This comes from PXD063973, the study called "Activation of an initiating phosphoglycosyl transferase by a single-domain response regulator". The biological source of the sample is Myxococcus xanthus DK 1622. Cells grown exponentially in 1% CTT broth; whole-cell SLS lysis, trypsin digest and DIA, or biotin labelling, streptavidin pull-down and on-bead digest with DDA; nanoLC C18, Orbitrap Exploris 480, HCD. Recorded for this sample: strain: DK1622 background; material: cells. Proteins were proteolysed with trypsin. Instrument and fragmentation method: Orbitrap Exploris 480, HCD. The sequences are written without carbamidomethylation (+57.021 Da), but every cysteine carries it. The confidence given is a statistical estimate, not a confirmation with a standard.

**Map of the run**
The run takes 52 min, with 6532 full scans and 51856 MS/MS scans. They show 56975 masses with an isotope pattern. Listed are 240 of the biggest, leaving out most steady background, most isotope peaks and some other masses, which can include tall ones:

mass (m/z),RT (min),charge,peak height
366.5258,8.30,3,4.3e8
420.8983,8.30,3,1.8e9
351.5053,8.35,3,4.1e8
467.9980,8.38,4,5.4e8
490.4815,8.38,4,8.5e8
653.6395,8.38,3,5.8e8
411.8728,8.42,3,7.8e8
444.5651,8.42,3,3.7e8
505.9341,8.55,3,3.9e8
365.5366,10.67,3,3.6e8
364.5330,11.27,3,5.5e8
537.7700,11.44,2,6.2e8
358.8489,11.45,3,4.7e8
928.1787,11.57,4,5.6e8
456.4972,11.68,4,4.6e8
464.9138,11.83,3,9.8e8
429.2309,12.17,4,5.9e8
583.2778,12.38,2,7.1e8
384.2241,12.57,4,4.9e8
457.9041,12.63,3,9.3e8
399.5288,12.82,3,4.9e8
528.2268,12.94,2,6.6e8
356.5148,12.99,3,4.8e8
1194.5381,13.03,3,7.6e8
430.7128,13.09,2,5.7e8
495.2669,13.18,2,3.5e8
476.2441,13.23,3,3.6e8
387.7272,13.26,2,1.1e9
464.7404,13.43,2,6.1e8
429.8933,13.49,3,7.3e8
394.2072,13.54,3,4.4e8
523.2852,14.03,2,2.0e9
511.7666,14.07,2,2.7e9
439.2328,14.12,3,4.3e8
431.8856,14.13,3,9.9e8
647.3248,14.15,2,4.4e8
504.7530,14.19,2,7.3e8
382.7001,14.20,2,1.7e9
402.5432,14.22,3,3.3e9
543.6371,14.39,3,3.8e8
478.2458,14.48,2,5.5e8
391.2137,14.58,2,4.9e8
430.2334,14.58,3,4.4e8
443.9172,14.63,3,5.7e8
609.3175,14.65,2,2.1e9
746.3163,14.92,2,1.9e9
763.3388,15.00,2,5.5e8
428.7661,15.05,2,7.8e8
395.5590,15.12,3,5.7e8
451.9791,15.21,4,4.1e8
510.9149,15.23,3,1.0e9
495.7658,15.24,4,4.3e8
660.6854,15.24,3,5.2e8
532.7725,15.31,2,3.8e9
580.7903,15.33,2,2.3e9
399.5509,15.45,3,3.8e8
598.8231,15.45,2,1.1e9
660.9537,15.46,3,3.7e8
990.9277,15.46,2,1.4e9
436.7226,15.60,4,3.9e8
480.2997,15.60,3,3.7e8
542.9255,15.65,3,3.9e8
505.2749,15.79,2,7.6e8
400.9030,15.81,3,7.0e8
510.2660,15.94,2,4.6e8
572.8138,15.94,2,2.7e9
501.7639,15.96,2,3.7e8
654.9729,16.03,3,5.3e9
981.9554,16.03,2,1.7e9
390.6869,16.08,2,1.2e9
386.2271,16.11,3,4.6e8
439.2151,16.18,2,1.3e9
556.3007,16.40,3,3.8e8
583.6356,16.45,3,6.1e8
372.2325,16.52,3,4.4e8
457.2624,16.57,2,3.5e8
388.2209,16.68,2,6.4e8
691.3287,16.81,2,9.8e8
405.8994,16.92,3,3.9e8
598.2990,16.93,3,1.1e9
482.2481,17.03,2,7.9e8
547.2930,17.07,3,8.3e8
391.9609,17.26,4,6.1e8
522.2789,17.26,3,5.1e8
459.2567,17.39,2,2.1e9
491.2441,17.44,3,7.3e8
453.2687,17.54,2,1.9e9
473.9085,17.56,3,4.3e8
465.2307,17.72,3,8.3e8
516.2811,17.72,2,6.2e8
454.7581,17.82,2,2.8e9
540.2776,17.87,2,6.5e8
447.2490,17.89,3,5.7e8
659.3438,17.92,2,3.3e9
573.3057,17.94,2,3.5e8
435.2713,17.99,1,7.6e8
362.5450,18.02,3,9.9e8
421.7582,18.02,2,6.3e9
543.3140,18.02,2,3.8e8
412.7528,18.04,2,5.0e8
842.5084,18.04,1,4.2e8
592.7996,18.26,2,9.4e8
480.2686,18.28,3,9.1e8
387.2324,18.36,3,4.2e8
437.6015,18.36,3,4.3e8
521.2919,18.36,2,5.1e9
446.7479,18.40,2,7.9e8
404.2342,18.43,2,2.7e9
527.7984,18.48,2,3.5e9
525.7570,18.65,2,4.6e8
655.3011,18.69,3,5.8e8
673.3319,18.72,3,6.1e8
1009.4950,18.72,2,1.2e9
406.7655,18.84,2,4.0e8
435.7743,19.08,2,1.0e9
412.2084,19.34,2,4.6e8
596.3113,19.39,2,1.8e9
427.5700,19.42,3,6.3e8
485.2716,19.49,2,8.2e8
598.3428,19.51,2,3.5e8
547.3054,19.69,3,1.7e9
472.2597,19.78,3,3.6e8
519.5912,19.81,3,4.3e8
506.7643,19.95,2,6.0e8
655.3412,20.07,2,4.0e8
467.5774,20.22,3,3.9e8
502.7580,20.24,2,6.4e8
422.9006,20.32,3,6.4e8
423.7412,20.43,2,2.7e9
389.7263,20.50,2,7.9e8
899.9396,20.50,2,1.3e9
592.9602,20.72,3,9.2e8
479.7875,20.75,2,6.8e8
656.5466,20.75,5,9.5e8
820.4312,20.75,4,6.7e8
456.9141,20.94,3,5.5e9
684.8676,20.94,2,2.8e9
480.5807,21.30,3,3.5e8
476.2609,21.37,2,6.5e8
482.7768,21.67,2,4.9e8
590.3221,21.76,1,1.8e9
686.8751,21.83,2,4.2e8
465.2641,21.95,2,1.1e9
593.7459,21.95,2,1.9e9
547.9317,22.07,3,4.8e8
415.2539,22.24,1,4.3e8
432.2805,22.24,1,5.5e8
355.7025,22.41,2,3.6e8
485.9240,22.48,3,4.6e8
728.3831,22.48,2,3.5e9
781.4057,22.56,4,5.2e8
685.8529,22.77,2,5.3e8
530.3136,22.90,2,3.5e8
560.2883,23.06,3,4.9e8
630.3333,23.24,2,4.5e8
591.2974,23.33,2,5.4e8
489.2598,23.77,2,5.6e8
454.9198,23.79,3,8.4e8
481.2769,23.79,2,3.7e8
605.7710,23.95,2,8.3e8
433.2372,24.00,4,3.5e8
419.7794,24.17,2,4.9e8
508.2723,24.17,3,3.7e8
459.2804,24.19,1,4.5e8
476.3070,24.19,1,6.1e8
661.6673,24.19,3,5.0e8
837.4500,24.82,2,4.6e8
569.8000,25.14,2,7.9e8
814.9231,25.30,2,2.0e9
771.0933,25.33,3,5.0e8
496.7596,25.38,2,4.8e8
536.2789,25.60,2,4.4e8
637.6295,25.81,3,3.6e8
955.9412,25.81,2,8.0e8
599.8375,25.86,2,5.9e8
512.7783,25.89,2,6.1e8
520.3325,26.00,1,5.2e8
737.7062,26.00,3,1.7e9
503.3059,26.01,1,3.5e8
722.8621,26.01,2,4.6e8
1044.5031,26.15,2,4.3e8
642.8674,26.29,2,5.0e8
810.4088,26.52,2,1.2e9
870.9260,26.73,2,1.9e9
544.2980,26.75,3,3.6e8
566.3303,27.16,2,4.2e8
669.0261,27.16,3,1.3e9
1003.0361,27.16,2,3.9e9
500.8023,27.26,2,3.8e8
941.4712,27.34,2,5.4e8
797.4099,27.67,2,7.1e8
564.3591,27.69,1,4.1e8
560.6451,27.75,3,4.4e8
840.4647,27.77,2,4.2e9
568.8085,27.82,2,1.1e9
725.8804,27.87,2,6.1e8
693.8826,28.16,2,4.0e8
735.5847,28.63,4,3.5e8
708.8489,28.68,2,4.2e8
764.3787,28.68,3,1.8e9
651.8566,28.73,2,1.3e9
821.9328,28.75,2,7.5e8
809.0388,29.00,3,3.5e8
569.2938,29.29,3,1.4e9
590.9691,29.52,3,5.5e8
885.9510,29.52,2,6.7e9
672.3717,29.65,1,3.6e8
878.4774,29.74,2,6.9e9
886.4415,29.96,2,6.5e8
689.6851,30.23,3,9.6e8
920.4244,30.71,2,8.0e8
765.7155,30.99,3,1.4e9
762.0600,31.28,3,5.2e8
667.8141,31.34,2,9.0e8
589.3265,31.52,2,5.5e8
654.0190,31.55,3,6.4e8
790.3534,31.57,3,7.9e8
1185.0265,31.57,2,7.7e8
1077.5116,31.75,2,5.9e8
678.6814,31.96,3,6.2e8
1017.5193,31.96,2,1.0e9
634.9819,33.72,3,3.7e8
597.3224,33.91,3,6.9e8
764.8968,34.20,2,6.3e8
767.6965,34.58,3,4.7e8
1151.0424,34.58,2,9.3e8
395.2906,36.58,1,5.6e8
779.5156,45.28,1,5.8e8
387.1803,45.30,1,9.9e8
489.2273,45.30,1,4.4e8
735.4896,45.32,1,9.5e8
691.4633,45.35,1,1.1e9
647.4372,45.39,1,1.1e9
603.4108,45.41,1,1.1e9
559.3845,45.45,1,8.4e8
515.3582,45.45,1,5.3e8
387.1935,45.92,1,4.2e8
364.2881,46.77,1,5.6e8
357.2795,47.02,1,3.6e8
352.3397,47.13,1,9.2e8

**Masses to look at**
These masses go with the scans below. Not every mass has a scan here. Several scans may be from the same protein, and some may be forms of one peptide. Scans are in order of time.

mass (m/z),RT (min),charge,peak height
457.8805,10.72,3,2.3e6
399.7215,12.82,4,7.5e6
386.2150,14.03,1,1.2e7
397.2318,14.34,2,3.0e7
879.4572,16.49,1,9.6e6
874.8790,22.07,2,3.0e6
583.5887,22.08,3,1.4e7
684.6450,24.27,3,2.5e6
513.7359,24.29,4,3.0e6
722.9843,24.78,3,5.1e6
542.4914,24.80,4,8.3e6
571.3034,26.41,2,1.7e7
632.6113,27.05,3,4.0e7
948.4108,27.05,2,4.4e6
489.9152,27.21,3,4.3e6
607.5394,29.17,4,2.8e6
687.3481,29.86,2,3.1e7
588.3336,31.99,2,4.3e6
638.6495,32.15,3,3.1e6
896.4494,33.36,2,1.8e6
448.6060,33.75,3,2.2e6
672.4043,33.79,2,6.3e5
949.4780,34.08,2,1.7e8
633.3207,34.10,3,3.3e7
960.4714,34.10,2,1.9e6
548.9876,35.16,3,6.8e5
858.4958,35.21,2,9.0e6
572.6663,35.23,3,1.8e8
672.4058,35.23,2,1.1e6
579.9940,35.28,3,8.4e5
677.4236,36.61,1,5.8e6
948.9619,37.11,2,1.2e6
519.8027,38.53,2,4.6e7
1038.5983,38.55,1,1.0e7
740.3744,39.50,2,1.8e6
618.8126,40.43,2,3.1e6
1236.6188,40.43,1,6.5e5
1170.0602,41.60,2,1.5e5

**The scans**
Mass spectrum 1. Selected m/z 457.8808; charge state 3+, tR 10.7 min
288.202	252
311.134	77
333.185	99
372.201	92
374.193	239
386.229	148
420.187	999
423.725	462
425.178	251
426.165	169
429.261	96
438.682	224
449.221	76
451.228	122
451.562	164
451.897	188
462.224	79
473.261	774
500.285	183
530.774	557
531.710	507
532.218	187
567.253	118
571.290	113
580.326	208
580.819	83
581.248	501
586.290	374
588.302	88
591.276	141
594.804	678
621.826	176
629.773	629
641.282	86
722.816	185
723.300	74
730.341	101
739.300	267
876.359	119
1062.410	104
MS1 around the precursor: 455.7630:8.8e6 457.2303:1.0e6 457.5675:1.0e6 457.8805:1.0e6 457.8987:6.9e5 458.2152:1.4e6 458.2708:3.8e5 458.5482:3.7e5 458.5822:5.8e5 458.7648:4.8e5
Call: IPVGEHGDNYDR 0.99
From: NADH-quinone oxidoreductase subunit D (nuoD, Q1D8S7)
Assigned peaks: y11³⁺ = 420.187, y7²⁺ = 438.682, y9²⁺ = 531.710, y4 = 567.253, y10²⁺ = 581.248, y11²⁺ = 629.773, y6 = 739.300, y7 = 876.359, y9 = 1062.410

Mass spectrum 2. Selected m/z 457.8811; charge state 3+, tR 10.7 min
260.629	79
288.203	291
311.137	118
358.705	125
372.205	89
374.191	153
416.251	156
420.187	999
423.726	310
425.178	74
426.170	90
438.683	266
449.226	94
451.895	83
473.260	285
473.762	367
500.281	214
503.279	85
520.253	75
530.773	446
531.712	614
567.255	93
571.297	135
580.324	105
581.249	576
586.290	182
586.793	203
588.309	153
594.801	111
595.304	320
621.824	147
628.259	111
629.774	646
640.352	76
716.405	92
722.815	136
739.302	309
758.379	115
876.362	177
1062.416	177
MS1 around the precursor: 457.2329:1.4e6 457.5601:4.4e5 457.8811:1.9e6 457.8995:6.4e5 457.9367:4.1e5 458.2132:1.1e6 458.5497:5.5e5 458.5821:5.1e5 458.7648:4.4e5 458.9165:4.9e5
The same precursor as scan 1 and at about the same time. The peaks in common include that scan's y6, y7, y7²⁺, y9, y9²⁺, y10²⁺, y11²⁺ and y11³⁺.
Call: IPVGEHGDNYDR 0.99
From: NADH-quinone oxidoreductase subunit D (nuoD, Q1D8S7)
Assigned peaks: y11³⁺ = 420.187, y7²⁺ = 438.683, int PVGEH = 520.253, y9²⁺ = 531.712, y4 = 567.255, y10²⁺ = 581.249, y11²⁺ = 629.774, y6 = 739.302, y7 = 876.362, y9 = 1062.416

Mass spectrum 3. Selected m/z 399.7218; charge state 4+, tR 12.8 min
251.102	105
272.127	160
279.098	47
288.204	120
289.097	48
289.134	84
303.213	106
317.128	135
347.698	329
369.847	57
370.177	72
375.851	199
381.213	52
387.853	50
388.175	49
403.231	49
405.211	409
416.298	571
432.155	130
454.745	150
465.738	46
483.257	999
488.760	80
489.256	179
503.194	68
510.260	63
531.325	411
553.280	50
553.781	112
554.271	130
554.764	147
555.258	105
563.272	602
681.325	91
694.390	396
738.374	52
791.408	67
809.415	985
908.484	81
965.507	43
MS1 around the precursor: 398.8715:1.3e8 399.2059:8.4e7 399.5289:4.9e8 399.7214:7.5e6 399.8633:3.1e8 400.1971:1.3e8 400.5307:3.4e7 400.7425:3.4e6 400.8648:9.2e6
Call: AWILFGGYGSRGRR 0.40
From: CRISPR-associated RAMP protein Cmr1 (cmr1, Q1CW28), if the peptide is right
Assigned peaks: y8²⁺ = 454.745, y9²⁺ = 483.257, b8 = 908.484, b9 = 965.507
Another precursor seems to contribute: ACGVDYDIRK (3+, m/z 399.53): b3 = 289.097, y2 = 303.213, y3 = 416.298, b5 = 503.194, y4 = 531.325, y5 = 694.390, y6 = 809.415

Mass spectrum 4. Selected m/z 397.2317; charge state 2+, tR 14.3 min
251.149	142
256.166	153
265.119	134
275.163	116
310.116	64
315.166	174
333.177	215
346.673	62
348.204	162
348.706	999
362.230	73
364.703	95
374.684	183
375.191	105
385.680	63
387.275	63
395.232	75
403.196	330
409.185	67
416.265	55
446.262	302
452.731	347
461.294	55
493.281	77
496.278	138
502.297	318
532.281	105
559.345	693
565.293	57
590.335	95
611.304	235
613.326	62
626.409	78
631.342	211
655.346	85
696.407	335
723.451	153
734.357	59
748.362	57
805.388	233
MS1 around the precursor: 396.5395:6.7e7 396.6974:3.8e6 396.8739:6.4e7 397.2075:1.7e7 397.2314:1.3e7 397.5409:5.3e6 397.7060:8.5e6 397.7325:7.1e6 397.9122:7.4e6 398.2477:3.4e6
Call: PHIIEGK 0.98
From: NADH-quinone oxidoreductase subunit D (nuoD, Q1D8S7)
Assigned peaks: int HI = 251.149, y3-H2O = 315.166, y3 = 333.177, b3 = 348.204, y6²⁺ = 348.706, y4 = 446.262, b4 = 461.294, int HIIE = 493.281, y5 = 559.345, b5 = 590.335, y6 = 696.407

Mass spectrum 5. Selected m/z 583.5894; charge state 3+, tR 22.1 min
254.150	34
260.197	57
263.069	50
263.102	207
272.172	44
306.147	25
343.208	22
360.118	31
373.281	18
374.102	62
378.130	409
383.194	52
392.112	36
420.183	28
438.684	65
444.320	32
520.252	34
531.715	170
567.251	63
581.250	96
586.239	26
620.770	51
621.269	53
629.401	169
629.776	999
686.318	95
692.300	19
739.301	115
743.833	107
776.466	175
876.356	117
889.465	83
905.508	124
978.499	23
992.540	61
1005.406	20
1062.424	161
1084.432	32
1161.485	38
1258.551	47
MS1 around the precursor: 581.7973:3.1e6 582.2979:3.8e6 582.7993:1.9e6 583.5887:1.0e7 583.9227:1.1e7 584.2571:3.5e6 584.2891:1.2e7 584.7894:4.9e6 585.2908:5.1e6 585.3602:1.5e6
Compared with scan 2, this peptide measures about 377.12 Da heavier. The peaks in common include scan 2's y4, y6, y7, y7²⁺, y9, y9²⁺, y10²⁺ and y11²⁺.
Call: DFDIPVGEHGDNYDR 0.99
From: NADH-quinone oxidoreductase subunit D (nuoD, Q1D8S7)
Assigned peaks: int PVG = 254.150, b2 = 263.102, b3-H2O = 360.118, b3 = 378.130, int PVGE = 383.194, y7²⁺ = 438.684, int PVGEH = 520.252, y9²⁺ = 531.715, y4 = 567.251, y10²⁺ = 581.250, y11-H2O²⁺ = 620.770, y11-NH3²⁺ = 621.269, y11²⁺ = 629.776, y12²⁺ = 686.318, y6 = 739.301, y13²⁺ = 743.833, y7 = 876.356, y8 = 1005.406, y9 = 1062.424, y10 = 1161.485, y11 = 1258.551

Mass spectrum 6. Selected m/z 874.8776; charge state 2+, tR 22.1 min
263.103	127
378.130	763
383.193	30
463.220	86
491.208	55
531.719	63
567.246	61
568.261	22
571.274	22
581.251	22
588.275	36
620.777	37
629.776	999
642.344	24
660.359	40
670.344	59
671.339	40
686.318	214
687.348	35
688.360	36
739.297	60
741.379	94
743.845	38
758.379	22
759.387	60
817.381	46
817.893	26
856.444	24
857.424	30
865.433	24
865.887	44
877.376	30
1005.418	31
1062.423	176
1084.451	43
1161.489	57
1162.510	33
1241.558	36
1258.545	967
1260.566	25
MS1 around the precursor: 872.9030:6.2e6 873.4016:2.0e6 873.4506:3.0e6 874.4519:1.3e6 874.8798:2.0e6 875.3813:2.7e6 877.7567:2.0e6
Same neutral mass as scan 5, at another charge and at about the same time. Shared peaks include that scan's y9, y9²⁺, y10, y10²⁺, y11, y11²⁺, y12²⁺ and y13²⁺.
Call: DFDIPVGEHGDNYDR 0.99
From: NADH-quinone oxidoreductase subunit D (nuoD, Q1D8S7)
Assigned peaks: b2 = 263.103, b3 = 378.130, int PVGE = 383.193, a4 = 463.220, b4 = 491.208, y9²⁺ = 531.719, y4 = 567.246, y10²⁺ = 581.251, b5 = 588.275, y11-H2O²⁺ = 620.777, y11²⁺ = 629.776, y12²⁺ = 686.318, b6 = 687.348, y6 = 739.297, y13²⁺ = 743.845, y14²⁺ = 817.381, prec-H2O²⁺ = 865.887, y8 = 1005.418, y9 = 1062.423, y10 = 1161.489, y11 = 1258.545

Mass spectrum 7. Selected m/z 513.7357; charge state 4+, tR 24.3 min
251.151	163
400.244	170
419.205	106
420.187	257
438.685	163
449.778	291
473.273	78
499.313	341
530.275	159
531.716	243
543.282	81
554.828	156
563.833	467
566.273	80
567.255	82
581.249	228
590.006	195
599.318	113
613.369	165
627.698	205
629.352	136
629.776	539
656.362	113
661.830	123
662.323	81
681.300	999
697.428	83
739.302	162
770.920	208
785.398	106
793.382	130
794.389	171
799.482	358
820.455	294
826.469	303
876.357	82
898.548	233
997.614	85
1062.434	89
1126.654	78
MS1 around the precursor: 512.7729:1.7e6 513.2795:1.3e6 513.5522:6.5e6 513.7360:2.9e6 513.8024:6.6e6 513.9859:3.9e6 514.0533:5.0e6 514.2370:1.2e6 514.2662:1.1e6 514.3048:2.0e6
Against scan 5, this peptide measures about 303.17 Da heavier. The peaks in common include that scan's y4, y6, y7, y7²⁺, y9, y9²⁺, y10²⁺ and y11²⁺. Moved by the same mass: scan 5's b2 to 566.273 (b4 here), b3 to 681.300 (b5 here).
Call: RFDFDIPVGEHGDNYDR 0.99
From: NADH-quinone oxidoreductase subunit D (nuoD, Q1D8S7)
Assigned peaks: b3 = 419.205, y11³⁺ = 420.187, y7²⁺ = 438.685, y9²⁺ = 531.716, b4 = 566.273, y4 = 567.255, y10²⁺ = 581.249, y11²⁺ = 629.776, b5 = 681.300, y6 = 739.302, b6 = 794.389, y7 = 876.357, y9 = 1062.434

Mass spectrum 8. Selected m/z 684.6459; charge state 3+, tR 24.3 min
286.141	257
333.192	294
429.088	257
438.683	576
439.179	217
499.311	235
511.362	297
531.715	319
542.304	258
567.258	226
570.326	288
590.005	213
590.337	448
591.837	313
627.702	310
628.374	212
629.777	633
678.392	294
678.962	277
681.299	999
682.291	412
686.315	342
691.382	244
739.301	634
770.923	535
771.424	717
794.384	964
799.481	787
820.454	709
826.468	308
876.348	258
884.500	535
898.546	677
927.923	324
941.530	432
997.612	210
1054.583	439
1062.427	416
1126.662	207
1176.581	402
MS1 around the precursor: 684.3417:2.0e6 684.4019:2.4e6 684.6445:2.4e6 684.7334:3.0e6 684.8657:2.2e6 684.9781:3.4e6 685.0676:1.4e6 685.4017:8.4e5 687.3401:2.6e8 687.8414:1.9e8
Same neutral mass as scan 7, in a different charge state and at about the same time. Shared peaks include that scan's b5, b6, y4, y6, y7²⁺, y9, y9²⁺ and y11²⁺.
Call: RFDFDIPVGEHGDNYDR 0.90
From: NADH-quinone oxidoreductase subunit D (nuoD, Q1D8S7)
Assigned peaks: int VGE = 286.141, y7²⁺ = 438.683, y9²⁺ = 531.715, y4 = 567.258, y11²⁺ = 629.777, prec-NH3³⁺ = 678.962, b5 = 681.299, y12²⁺ = 686.315, y6 = 739.301, b6 = 794.384, y9 = 1062.427, b10 = 1176.581

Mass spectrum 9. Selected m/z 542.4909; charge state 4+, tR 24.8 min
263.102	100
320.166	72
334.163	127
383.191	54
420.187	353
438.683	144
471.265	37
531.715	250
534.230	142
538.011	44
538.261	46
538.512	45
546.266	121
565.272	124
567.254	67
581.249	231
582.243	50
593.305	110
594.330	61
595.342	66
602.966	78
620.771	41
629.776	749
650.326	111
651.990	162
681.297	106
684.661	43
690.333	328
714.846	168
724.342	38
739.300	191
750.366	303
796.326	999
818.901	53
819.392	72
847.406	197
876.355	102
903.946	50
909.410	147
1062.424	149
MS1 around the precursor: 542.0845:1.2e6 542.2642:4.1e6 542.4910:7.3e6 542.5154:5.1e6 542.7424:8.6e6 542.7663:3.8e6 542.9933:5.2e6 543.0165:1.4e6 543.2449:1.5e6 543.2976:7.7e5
Compared with scan 8, this peptide measures about 115.02 Da heavier. Shared peaks include that scan's y4, y6, y7²⁺, y9, y9²⁺ and y11²⁺. Shifted by that mass: that scan's b5 to 796.326 (b6 here), b6 to 909.410 (b7 here).
Call: DRFDFDIPVGEHGDNYDR 0.99
From: NADH-quinone oxidoreductase subunit D (nuoD, Q1D8S7)
Assigned peaks: int FD = 263.102, int PVGE = 383.191, y11³⁺ = 420.187, y7²⁺ = 438.683, y9²⁺ = 531.715, b4 = 534.230, y4 = 567.254, y10²⁺ = 581.249, y11-H2O²⁺ = 620.771, y11²⁺ = 629.776, b5 = 681.297, y6 = 739.300, b6 = 796.326, y7 = 876.355, b7 = 909.410, y9 = 1062.424

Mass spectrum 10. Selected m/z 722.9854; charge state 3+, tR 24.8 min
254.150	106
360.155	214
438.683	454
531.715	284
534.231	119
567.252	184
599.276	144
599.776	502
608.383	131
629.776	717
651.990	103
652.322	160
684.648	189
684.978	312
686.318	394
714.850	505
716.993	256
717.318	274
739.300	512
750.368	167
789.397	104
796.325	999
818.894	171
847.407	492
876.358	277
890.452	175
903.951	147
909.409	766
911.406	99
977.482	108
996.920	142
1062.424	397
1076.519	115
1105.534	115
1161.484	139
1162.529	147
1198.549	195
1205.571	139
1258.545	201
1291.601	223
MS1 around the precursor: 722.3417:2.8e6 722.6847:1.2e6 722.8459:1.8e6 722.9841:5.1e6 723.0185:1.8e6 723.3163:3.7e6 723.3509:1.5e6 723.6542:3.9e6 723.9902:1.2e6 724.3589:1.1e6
The same neutral mass as scan 9, in a different charge state and at about the same time. Shared peaks include scan 9's b7, y4, y6, y7, y7²⁺, y9, y9²⁺ and y11²⁺.
Call: DRFDFDIPVGEHGDNYDR 0.99
From: NADH-quinone oxidoreductase subunit D (nuoD, Q1D8S7)
Assigned peaks: int PVG = 254.150, y7²⁺ = 438.683, y9²⁺ = 531.715, b4 = 534.231, y4 = 567.252, y11²⁺ = 629.776, y17³⁺ = 684.648, y17³⁺ isotope = 684.978, y12²⁺ = 686.318, prec-NH3³⁺ = 717.318, y6 = 739.300, b6 = 796.325, y7 = 876.358, b7 = 909.409, b17²⁺ = 996.920, y9 = 1062.424, b9 = 1105.534, y10 = 1161.484, y11 = 1258.545, b11 = 1291.601

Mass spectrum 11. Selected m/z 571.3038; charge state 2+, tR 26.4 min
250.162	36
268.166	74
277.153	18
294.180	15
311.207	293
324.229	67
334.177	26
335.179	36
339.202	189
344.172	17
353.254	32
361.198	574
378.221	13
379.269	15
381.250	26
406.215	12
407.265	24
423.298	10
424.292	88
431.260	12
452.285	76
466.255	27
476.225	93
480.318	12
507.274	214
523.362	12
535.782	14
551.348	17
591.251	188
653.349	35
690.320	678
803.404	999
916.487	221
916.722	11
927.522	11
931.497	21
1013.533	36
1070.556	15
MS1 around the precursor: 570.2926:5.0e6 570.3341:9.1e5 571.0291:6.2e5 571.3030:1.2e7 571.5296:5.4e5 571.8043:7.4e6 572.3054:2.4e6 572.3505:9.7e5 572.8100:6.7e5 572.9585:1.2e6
Call: AGPIIVDDWR 0.99
From: NADH-quinone oxidoreductase subunit D (nuoD, Q1D8S7)
Assigned peaks: int GPI = 268.166, a4 = 311.207, int PII = 324.229, b4 = 339.202, y2-NH3 = 344.172, y2 = 361.198, int GPII = 381.250, int PIIV = 423.298, a5 = 424.292, b5 = 452.285, y3 = 476.225, y8²⁺ = 507.274, a6 = 523.362, y9²⁺ = 535.782, b6 = 551.348, y4 = 591.251, int PIIVDD = 653.349, y5 = 690.320, y6 = 803.404, y7 = 916.487, y8 = 1013.533, y9 = 1070.556

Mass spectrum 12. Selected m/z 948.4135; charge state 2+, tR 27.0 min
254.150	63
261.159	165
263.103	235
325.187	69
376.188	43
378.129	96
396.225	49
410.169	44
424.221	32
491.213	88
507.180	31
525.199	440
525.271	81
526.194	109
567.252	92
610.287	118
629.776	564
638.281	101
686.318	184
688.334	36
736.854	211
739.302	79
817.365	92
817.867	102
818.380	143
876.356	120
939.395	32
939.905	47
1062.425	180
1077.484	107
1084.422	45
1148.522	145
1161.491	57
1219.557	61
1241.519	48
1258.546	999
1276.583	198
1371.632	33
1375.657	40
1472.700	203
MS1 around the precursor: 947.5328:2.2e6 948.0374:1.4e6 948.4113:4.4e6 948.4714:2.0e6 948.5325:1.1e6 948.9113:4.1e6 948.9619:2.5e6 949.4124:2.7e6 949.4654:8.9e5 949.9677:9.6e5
Compared with scan 5, this peptide measures about 147.07 Da heavier. The peaks in common include scan 5's y4, y6, y7, y9, y10, y11, y11²⁺ and y12²⁺. Shifted by that mass, divided by the ion's charge: scan 5's b2 to 410.169 (b3 here), b3 to 525.199 (b4 here), y13²⁺ to 817.365 (y14²⁺ here).
Call: FDFDIPVGEHGDNYDR 0.99
From: NADH-quinone oxidoreductase subunit D (nuoD, Q1D8S7)
Assigned peaks: int PVG = 254.150, b2 = 263.103, int FDI = 376.188, int DFD = 378.129, b3 = 410.169, int DFDI = 491.213, b4 = 525.199, y4 = 567.252, a5 = 610.287, y11²⁺ = 629.776, b5 = 638.281, y12²⁺ = 686.318, y6 = 739.302, y14²⁺ = 817.365, y14²⁺ isotope = 817.867, y7 = 876.356, prec-NH3²⁺ = 939.905, y9 = 1062.425, y10 = 1161.491, y11-NH3 = 1241.519, y11 = 1258.546, y12 = 1371.632
Another precursor seems to contribute: FLYPVGAAEPPTYEGER (2+, m/z 948.46): b2 = 261.159, b3 = 424.221, y9 = 1077.484, y10 = 1148.522, y11 = 1219.557, y12 = 1276.583, y13 = 1375.657, y14 = 1472.700

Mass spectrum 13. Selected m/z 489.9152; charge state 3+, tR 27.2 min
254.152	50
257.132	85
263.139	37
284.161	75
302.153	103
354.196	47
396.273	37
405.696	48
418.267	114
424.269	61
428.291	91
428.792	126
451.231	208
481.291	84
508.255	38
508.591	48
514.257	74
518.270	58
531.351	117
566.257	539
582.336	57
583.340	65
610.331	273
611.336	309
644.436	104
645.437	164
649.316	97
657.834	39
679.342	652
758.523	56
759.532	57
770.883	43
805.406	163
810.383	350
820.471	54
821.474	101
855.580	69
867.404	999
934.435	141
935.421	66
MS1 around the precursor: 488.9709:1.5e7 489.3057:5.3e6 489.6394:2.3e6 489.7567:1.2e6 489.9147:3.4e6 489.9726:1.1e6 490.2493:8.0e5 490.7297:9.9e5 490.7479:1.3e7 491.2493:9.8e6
Call: VYGTIEGVMSHFK 0.80
From: NADH-quinone oxidoreductase subunit D (nuoD, Q1D8S7), if the peptide is right
Assigned peaks: b2 = 263.139, b3-H2O = 302.153, y4 = 518.270, y5 = 649.316, y7 = 805.406, y8 = 934.435

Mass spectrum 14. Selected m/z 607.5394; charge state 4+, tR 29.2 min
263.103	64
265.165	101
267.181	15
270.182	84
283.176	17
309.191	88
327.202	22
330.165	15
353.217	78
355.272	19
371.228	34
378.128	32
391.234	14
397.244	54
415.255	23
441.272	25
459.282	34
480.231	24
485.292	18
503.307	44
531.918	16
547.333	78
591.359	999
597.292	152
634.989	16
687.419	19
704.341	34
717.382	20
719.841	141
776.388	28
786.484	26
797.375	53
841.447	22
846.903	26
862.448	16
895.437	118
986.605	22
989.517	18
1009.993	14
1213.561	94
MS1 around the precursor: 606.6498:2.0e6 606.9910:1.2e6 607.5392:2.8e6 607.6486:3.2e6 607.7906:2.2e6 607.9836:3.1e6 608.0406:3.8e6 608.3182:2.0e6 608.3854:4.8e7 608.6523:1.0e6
Call: FDFDIPVGEHGDNYDRYLVR 0.90
From: NADH-quinone oxidoreductase subunit D (nuoD, Q1D8S7)
Assigned peaks: b2 = 263.103, y13³⁺ = 531.918, y15³⁺ = 597.292, y16³⁺ = 634.989, y11²⁺ = 704.341, y13²⁺ = 797.375, y14²⁺ = 846.903, y15²⁺ = 895.437

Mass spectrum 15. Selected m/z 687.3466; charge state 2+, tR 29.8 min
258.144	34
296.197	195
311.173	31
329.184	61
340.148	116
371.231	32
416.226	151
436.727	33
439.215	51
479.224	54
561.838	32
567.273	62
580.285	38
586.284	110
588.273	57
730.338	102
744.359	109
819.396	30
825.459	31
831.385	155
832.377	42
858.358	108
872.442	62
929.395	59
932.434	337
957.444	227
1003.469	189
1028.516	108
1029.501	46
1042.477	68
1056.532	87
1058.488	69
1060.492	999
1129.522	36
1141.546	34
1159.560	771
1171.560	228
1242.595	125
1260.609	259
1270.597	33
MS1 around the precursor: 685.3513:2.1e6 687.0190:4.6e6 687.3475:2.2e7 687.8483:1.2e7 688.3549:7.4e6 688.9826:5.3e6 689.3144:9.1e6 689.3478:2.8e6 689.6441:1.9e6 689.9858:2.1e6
Call: ISIGEYNFGAFR 0.60
From: Glycosyl hydrolase (MXAN_7450, Q1CVL8), if the peptide is right
Assigned peaks: int SIG = 258.144, b3-H2O = 296.197, b4 = 371.231, y5-NH3 = 580.285, y8 = 1003.469, y9-H2O = 1042.477, y9 = 1060.492, y11-H2O = 1242.595, y11 = 1260.609

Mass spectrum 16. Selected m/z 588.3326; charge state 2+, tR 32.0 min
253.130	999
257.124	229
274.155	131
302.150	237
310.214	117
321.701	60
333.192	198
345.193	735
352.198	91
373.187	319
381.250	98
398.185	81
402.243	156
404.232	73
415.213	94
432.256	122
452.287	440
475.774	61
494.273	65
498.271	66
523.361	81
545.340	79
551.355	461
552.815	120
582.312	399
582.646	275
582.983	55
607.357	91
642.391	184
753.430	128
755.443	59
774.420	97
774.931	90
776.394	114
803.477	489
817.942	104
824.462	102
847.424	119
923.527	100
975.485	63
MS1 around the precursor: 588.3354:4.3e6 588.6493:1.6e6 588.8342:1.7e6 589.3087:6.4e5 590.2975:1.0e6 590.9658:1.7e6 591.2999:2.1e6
Call: APGFPVLAAVPH 0.99
From: NADH-quinone oxidoreductase subunit D (nuoD, Q1D8S7)
Assigned peaks: y2 = 253.130, int PGF = 302.150, int PVL = 310.214, a4 = 345.193, y3 = 352.198, b4 = 373.187, int PVLA = 381.250, y8²⁺ = 402.243, int PVLAA = 452.287, y9²⁺ = 475.774, y5 = 494.273, int PGFPV = 498.271, int PVLAAV = 551.355, y11²⁺ = 552.815, y6 = 607.357, b8 = 753.430, y8 = 803.477, b9 = 824.462, b10 = 923.527

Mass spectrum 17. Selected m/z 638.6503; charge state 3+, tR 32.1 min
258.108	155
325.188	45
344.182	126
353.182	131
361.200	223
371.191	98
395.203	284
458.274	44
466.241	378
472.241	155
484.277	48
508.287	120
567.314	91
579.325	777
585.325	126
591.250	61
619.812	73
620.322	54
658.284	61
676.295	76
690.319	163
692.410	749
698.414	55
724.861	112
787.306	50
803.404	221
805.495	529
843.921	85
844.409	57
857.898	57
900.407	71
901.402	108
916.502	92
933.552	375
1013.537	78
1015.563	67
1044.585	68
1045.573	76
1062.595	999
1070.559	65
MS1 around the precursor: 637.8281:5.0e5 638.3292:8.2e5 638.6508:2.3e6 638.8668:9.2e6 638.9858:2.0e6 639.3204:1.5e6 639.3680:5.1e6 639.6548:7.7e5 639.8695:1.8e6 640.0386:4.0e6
Compared with scan 11, this peptide measures about 772.34 Da heavier. Shared peaks include scan 11's y2, y4, y5, y6, y8 and y9.
Call: QAM[Oxidation]DTIPAGPIIVDDWR 0.99
From: NADH-quinone oxidoreductase subunit D (nuoD, Q1D8S7)
Assigned peaks: y2 = 361.200, y4 = 591.250, b6-H2O = 658.284, b6 = 676.295, y5 = 690.319, y6 = 803.404, b9 = 901.402, y8 = 1013.537, y9 = 1070.559
Another precursor seems to contribute: TIEQLILAGYR (2+, m/z 638.86): b3 = 344.182, y3 = 395.203, y4 = 466.241, b4 = 472.241, y5 = 579.325, b5 = 585.325, y6 = 692.410, y7 = 805.495, y8 = 933.552, y9 = 1062.595

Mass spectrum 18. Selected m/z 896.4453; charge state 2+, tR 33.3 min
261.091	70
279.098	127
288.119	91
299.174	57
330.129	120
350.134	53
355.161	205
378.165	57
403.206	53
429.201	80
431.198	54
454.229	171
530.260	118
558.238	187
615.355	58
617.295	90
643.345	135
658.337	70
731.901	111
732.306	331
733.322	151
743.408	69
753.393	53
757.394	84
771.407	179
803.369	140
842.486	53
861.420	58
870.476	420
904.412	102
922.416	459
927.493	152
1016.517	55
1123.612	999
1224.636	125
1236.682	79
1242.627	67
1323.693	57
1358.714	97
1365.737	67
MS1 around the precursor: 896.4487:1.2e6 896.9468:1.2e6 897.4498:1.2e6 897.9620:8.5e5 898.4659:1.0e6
Call: LVMEGIQVPAGEVYDAT 0.90
From: NADH-quinone oxidoreductase subunit D (nuoD, Q1D8S7)
Assigned peaks: y3-H2O = 288.119, int GIQ = 299.174, int YDA = 350.134, int PAGE = 355.161, int VYD = 378.165, int MEGI = 431.198, int PAGEV = 454.229, b5 = 530.260, a6 = 615.355, int PAGEVY = 617.295, b6 = 643.345, a7 = 743.408, b7-H2O = 753.393, b7 = 771.407, a8 = 842.486, b8 = 870.476, y9-H2O = 904.412, y9 = 922.416, b12 = 1224.636, b13 = 1323.693

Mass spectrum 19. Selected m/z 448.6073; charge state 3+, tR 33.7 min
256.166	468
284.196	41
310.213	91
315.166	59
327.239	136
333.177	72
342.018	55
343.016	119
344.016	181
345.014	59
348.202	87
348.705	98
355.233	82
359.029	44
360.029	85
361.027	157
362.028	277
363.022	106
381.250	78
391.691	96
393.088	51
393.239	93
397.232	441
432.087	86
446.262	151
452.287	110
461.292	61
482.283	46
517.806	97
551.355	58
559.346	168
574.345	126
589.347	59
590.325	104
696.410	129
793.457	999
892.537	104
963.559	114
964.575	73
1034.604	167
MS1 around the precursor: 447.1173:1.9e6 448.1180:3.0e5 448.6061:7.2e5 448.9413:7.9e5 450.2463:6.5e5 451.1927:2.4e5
Compared with scan 4, the neutral mass is about 550.35 Da heavier. Recurring here: scan 4's y3, y4, y5, y6 and y6²⁺.
Call: PVLAAVPHIIEGK 0.99
From: NADH-quinone oxidoreductase subunit D (nuoD, Q1D8S7)
Assigned peaks: int LAA = 256.166, int VLA = 284.196, b3 = 310.213, y3-H2O = 315.166, y3 = 333.177, int PHI = 348.202, y6²⁺ = 348.705, int VLAA = 355.233, b4 = 381.250, b8²⁺ = 393.239, y7²⁺ = 397.232, y4 = 446.262, b5 = 452.287, y9²⁺ = 482.283, y10²⁺ = 517.806, b6 = 551.355, y5 = 559.346, y11²⁺ = 574.345, y6 = 696.410, y7 = 793.457, y8 = 892.537, y9 = 963.559, y10 = 1034.604

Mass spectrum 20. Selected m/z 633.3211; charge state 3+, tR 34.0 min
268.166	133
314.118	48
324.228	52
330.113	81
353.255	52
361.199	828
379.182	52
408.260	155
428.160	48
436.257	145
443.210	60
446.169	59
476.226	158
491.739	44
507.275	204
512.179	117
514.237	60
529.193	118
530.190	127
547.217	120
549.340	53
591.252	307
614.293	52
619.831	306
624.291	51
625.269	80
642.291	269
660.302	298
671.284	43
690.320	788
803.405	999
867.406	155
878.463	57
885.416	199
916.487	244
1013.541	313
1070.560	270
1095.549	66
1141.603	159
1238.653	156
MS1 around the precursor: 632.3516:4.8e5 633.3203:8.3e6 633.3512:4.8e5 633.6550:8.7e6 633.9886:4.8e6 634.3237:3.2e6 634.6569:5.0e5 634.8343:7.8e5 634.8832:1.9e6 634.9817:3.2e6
Against scan 17, the neutral mass is about 15.99 Da lighter. Shared peaks include that scan's y2, y4, y5, y6, y8 and y9. Moved by the same mass: that scan's b6 to 660.302, b9 to 885.416.
Call: QAMDTIPAGPIIVDDWR 0.99
From: NADH-quinone oxidoreductase subunit D (nuoD, Q1D8S7)
Assigned peaks: int GPI = 268.166, b3-NH3 = 314.118, int PII = 324.228, y2 = 361.199, b4-H2O = 428.160, int PAGPI = 436.257, b4 = 446.169, y3 = 476.226, y8²⁺ = 507.275, b5-NH3 = 530.190, b5 = 547.217, int PAGPII = 549.340, y4 = 591.252, y11²⁺ = 619.831, b6-H2O = 642.291, b6 = 660.302, y5 = 690.320, y6 = 803.405, b9-H2O = 867.406, b9 = 885.416, y7 = 916.487, y8 = 1013.541, y9 = 1070.560, b11 = 1095.549, y10 = 1141.603, y11 = 1238.653

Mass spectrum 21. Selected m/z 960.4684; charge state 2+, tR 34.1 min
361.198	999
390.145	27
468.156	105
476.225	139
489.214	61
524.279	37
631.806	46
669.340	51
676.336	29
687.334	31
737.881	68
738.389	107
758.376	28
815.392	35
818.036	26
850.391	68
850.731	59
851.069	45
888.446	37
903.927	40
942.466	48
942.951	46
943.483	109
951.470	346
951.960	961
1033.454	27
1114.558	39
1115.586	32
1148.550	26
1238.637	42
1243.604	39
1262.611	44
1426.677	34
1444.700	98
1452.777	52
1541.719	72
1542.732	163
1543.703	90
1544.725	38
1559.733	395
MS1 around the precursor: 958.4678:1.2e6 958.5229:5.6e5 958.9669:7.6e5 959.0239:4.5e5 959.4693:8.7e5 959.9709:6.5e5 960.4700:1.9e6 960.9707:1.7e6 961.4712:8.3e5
Call: unidentified

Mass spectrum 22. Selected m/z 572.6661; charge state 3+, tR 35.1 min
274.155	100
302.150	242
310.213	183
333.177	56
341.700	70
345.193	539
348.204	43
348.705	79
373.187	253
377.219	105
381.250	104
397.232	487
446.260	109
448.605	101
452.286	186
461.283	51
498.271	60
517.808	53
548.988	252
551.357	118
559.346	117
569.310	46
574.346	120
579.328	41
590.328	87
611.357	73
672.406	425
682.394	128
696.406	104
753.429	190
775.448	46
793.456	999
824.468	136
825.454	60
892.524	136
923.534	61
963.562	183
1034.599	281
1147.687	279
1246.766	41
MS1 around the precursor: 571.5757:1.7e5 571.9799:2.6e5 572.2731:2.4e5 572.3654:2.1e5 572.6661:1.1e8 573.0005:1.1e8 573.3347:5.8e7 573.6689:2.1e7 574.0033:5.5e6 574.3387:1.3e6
Relative to scan 19, this peptide measures about 372.18 Da heavier. Recurring here: scan 19's y6²⁺, y7, y7²⁺, y8, y9, y10, y10²⁺ and y11²⁺. Shifted by that mass, divided by the ion's charge: scan 19's b3 to 682.394 (b7 here), b4 to 753.429 (b8 here), b5 to 824.468 (b9 here), b6 to 923.534 (b10 here), b8²⁺ to 579.328 (b12²⁺ here).
Call: APGFPVLAAVPHIIEGK 0.95
From: NADH-quinone oxidoreductase subunit D (nuoD, Q1D8S7)
Assigned peaks: int PGF = 302.150, int PVL = 310.213, y3 = 333.177, a4 = 345.193, int PHI = 348.204, y6²⁺ = 348.705, b4 = 373.187, int PVLA = 381.250, y7²⁺ = 397.232, y4 = 446.260, int PVLAA = 452.286, int PGFPV = 498.271, y10²⁺ = 517.808, y16³⁺ = 548.988, int PVLAAV = 551.357, y5 = 559.346, b6 = 569.310, y11²⁺ = 574.346, b12²⁺ = 579.328, int PHIIE = 590.328, int PGFPVL = 611.357, y13²⁺ = 672.406, b7 = 682.394, y6 = 696.406, b8 = 753.429, y7-H2O = 775.448, y7 = 793.456, b9 = 824.468, y8 = 892.524, b10 = 923.534, y9 = 963.562, y10 = 1034.599, y11 = 1147.687, y12 = 1246.766

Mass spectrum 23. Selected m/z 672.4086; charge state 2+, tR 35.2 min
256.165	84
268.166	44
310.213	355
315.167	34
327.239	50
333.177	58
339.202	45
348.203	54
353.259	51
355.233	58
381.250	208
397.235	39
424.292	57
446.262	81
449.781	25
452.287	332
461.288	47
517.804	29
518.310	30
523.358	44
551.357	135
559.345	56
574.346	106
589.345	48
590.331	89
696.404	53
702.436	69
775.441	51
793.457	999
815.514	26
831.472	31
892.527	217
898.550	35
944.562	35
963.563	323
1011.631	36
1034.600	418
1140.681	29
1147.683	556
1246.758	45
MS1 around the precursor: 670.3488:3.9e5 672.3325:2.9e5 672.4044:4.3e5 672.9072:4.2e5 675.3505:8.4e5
The same neutral mass as scan 19, in a different charge state, but 2 min later. Recurring here: scan 19's y6, y7, y7²⁺, y8, y9, y10, y10²⁺ and y11²⁺.
Call: PVLAAVPHIIEGK 0.99
From: NADH-quinone oxidoreductase subunit D (nuoD, Q1D8S7)
Assigned peaks: int LAA = 256.165, int AVP = 268.166, b3 = 310.213, y3-H2O = 315.167, y3 = 333.177, int AAVP = 339.202, int PHI = 348.203, int VLAA = 355.233, b4 = 381.250, y7²⁺ = 397.235, a5 = 424.292, y4 = 446.262, b9²⁺ = 449.781, b5 = 452.287, int PHII = 461.288, y10²⁺ = 517.804, y10²⁺ isotope = 518.310, a6 = 523.358, b6 = 551.357, y5 = 559.345, y11²⁺ = 574.346, int PHIIE = 590.331, y6 = 696.404, y7-H2O = 775.441, y7 = 793.457, y8 = 892.527, b9 = 898.550, y9 = 963.563, b10 = 1011.631, y10 = 1034.600, b11 = 1140.681, y11 = 1147.683, y12 = 1246.758

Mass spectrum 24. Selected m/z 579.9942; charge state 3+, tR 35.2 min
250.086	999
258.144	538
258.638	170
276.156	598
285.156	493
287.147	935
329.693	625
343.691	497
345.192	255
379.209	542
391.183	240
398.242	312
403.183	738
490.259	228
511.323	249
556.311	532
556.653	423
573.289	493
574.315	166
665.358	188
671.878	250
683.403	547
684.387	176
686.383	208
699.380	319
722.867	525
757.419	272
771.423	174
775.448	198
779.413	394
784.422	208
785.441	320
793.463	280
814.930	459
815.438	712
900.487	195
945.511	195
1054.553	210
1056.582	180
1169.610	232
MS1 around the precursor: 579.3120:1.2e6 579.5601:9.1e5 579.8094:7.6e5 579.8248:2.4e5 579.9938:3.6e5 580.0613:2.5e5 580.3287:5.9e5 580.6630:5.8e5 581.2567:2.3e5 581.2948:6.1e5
Call: APGFPVLAAVPHIIEGK, carrying a sodium ion in place of a proton (+21.982 Da) at an undetermined site 0.40
From: NADH-quinone oxidoreductase subunit D (nuoD, Q1D8S7), if the peptide is right
Assigned peaks: y16³⁺ = 556.311, prec-NH3³⁺ = 574.315, y13²⁺ = 683.403, y15²⁺ = 785.441, y7 = 815.438, y10 = 1056.582

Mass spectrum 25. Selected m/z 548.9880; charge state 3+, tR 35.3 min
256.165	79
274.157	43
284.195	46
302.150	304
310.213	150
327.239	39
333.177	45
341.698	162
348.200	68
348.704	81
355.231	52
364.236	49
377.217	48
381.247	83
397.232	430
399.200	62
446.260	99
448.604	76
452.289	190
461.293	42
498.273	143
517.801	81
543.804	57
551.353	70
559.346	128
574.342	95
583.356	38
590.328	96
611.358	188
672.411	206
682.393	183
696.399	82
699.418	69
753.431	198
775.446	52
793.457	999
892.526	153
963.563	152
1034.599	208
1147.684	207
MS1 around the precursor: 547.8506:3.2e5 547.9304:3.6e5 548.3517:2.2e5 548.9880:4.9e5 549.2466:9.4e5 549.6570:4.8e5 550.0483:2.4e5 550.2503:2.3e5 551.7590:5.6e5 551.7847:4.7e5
Against scan 22, this peptide measures about 71.03 Da lighter. Shared peaks include that scan's y7²⁺, y8, y9, y10, y10²⁺, y11, y11²⁺ and y13²⁺. Shifted by that mass: that scan's b4 to 302.150 (b3 here), b6 to 498.273 (b5 here), b7 to 611.358 (b6 here), b8 to 682.393 (b7 here), b9 to 753.431 (b8 here).
Call: PGFPVLAAVPHIIEGK 0.99
From: NADH-quinone oxidoreductase subunit D (nuoD, Q1D8S7)
Assigned peaks: int LAA = 256.165, a3 = 274.157, int VLA = 284.195, b3 = 302.150, int PVL = 310.213, y3 = 333.177, int PHI = 348.200, y6²⁺ = 348.704, int HII = 364.236, int PVLA = 381.247, y7²⁺ = 397.232, b4 = 399.200, y4 = 446.260, y13³⁺ = 448.604, int PVLAA = 452.289, b5 = 498.273, y10²⁺ = 517.801, b11²⁺ = 543.804, int PVLAAV = 551.353, y5 = 559.346, y11²⁺ = 574.342, a6 = 583.356, int PHIIE = 590.328, b6 = 611.358, y13²⁺ = 672.411, b7 = 682.393, y6 = 696.399, b8 = 753.431, y7-H2O = 775.446, y7 = 793.457, y8 = 892.526, y9 = 963.563, y10 = 1034.599, y11 = 1147.684

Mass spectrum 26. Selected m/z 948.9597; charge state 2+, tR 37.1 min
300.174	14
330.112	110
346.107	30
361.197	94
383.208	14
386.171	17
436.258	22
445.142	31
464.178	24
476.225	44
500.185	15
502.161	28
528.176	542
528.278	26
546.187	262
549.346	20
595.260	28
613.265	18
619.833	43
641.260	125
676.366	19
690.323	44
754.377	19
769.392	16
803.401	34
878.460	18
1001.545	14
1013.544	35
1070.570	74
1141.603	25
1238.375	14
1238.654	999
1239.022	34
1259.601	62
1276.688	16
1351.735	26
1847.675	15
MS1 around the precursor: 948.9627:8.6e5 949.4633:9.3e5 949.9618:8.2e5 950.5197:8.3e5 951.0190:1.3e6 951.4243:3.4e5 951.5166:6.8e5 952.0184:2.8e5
Compared with scan 17, the neutral mass is about 17.02 Da lighter. The peaks in common include that scan's y2, y5, y6, y8 and y9.
Call: [Gln->pyro-Glu]-QAM[Oxidation]DTIPAGPIIVDDWR 0.99
From: NADH-quinone oxidoreductase subunit D (nuoD, Q1D8S7)
Assigned peaks: b3 = 330.112, y2 = 361.197, int PAGPI = 436.258, b4 = 445.142, y3 = 476.225, b5-H2O = 528.176, b5 = 546.187, y11²⁺ = 619.833, b6-H2O = 641.260, y12²⁺ = 676.366, y5 = 690.323, y6 = 803.401, y8 = 1013.544, y9 = 1070.570, y10 = 1141.603, y11 = 1238.654, y12 = 1351.735

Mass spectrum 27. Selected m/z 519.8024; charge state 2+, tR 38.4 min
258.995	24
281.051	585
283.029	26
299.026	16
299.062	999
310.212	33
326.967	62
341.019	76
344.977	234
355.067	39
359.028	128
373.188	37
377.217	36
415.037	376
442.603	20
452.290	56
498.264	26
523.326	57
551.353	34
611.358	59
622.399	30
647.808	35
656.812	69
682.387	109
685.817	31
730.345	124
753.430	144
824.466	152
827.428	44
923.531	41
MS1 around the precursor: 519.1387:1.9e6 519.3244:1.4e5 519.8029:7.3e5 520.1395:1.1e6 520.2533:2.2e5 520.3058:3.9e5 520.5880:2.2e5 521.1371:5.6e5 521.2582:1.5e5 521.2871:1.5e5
Compared with scan 16, the neutral mass is about 137.06 Da lighter. Recurring here: that scan's b4, b8, b9 and b10.
Call: APGFPVLAAVP 0.85
From: NADH-quinone oxidoreductase subunit D (nuoD, Q1D8S7)
Assigned peaks: b4 = 373.188, b7 = 682.387, b8 = 753.430, b9 = 824.466, b10 = 923.531

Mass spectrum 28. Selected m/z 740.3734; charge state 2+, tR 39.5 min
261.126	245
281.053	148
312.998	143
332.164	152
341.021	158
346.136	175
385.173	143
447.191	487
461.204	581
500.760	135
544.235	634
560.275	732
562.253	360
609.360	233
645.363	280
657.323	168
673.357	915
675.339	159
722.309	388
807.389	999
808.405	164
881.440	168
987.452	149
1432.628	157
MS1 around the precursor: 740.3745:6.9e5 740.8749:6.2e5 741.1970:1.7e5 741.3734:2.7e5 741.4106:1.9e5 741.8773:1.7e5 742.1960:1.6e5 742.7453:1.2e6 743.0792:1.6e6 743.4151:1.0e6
Call: M[Oxidation]LADLIPTFDTIN 0.90
From: NADH-quinone oxidoreductase subunit D (nuoD, Q1D8S7)
Assigned peaks: b2 = 261.126, b3 = 332.164, b4 = 447.191, int PTFD = 461.204, b5 = 560.275, int PTFDT = 562.253, b6-CH4SO = 609.360, a6 = 645.363, b6 = 673.357, int PTFDTI = 675.339, y7 = 807.389

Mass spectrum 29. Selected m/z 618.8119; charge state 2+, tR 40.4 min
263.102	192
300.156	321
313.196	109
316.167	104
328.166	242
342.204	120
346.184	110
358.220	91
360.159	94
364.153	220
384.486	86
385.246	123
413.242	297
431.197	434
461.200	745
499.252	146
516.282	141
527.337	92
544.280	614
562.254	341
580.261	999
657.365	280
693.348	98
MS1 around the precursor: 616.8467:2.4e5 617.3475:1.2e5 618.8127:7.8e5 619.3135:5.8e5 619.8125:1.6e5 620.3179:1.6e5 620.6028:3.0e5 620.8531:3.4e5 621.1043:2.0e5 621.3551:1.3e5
Call: MLADLIPTFDT 0.85
From: NADH-quinone oxidoreductase subunit D (nuoD, Q1D8S7)
Assigned peaks: int FD = 263.102, int LAD = 300.156, b3 = 316.167, int DLI = 342.204, y3-H2O = 364.153, int LADL = 413.242, b4 = 431.197, int PTFD = 461.200, a5 = 516.282, b5 = 544.280, y5-H2O = 562.254, y5 = 580.261, b6 = 657.365, y6 = 693.348

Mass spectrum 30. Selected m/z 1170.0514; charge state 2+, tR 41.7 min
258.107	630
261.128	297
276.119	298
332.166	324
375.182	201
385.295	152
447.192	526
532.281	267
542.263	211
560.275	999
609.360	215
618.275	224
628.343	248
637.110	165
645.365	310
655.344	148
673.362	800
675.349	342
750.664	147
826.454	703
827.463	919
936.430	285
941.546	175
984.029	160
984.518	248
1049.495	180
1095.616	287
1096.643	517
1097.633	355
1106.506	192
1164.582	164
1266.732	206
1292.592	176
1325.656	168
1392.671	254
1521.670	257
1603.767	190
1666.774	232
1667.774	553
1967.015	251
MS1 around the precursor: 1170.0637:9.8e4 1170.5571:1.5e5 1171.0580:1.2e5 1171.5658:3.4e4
Compared with scan 28, this peptide measures about 859.36 Da heavier. Shared peaks include that scan's b2, b3, b4, b5 and b6. Moved by the same mass: scan 28's y7 to 1666.774 (y15 here).
Call: M[Oxidation]LADLIPTFDTINM[Oxidation]IGGEVEQ 0.90
From: NADH-quinone oxidoreductase subunit D (nuoD, Q1D8S7)
Assigned peaks: y2-H2O = 258.107, b2 = 261.128, y2 = 276.119, b3 = 332.166, b4 = 447.192, a5 = 532.281, b5-H2O = 542.263, b5 = 560.275, b6-CH4SO = 609.360, y6 = 618.275, a6 = 645.365, b6-H2O = 655.344, b6 = 673.362, y15 = 1666.774

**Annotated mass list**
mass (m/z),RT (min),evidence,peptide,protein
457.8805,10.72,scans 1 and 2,IPVGEHGDNYDR,nuoD
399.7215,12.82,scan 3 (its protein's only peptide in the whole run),AWILFGGYGSRGRR (only a guess),"cmr1, if the peptide is right (rests on one peptide)"
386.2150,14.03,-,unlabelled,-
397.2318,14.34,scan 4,PHIIEGK,nuoD
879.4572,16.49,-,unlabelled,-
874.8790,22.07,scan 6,DFDIPVGEHGDNYDR,nuoD
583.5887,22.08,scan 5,DFDIPVGEHGDNYDR,nuoD
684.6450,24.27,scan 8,RFDFDIPVGEHGDNYDR,nuoD
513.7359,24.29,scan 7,RFDFDIPVGEHGDNYDR,nuoD
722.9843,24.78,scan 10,DRFDFDIPVGEHGDNYDR,nuoD
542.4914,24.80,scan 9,DRFDFDIPVGEHGDNYDR,nuoD
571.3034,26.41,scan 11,AGPIIVDDWR,nuoD
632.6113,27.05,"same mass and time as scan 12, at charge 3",FDFDIPVGEHGDNYDR,nuoD
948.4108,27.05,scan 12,FDFDIPVGEHGDNYDR,nuoD
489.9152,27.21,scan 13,VYGTIEGVMSHFK (uncertain),"nuoD, if the peptide is right"
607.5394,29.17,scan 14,FDFDIPVGEHGDNYDRYLVR,nuoD
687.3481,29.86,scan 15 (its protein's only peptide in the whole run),ISIGEYNFGAFR (uncertain),"Glycosyl hydrolase (Q1CVL8), if the peptide is right (rests on one peptide)"
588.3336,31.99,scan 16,APGFPVLAAVPH,nuoD
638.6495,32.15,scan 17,QAM[Oxidation]DTIPAGPIIVDDWR,nuoD
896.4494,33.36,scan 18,LVMEGIQVPAGEVYDAT,nuoD
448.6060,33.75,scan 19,PVLAAVPHIIEGK,nuoD
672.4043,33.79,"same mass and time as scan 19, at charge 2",PVLAAVPHIIEGK,nuoD
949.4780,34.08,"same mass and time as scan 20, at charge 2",QAMDTIPAGPIIVDDWR,nuoD
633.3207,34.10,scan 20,QAMDTIPAGPIIVDDWR,nuoD
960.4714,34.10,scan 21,unlabelled,-
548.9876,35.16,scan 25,PGFPVLAAVPHIIEGK,nuoD
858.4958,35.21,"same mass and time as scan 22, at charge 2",APGFPVLAAVPHIIEGK,nuoD
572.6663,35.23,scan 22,APGFPVLAAVPHIIEGK,nuoD
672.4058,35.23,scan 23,PVLAAVPHIIEGK,nuoD
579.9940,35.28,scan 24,APGFPVLAAVPHIIEGK with a sodium ion in place of a proton (+21.982 Da); the site is not settled (only a guess),"nuoD, if the peptide is right"
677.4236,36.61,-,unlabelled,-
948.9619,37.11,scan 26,[Gln->pyro-Glu]-QAM[Oxidation]DTIPAGPIIVDDWR,nuoD
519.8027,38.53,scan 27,APGFPVLAAVP,nuoD
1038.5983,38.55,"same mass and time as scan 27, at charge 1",APGFPVLAAVP,nuoD
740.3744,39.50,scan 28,M[Oxidation]LADLIPTFDTIN,nuoD
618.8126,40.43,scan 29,MLADLIPTFDT,nuoD
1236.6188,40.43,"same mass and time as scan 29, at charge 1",MLADLIPTFDT,nuoD
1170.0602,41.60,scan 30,M[Oxidation]LADLIPTFDTINM[Oxidation]IGGEVEQ,nuoD

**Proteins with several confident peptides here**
- Scans 1, 2, 4, 5, 6, 7, 8, 9, 10, 11, 12, 14, 16, 17, 18, 19, 20, 22, 23, 25, 26, 27, 28, 29 and 30: 18 peptides of NADH-quinone oxidoreductase subunit D (nuoD, Q1D8S7). These scans cover residues 264-285, 298-314, 336-352 and 378-415 of its 415 residues. Scans 13 and 24 may belong here too.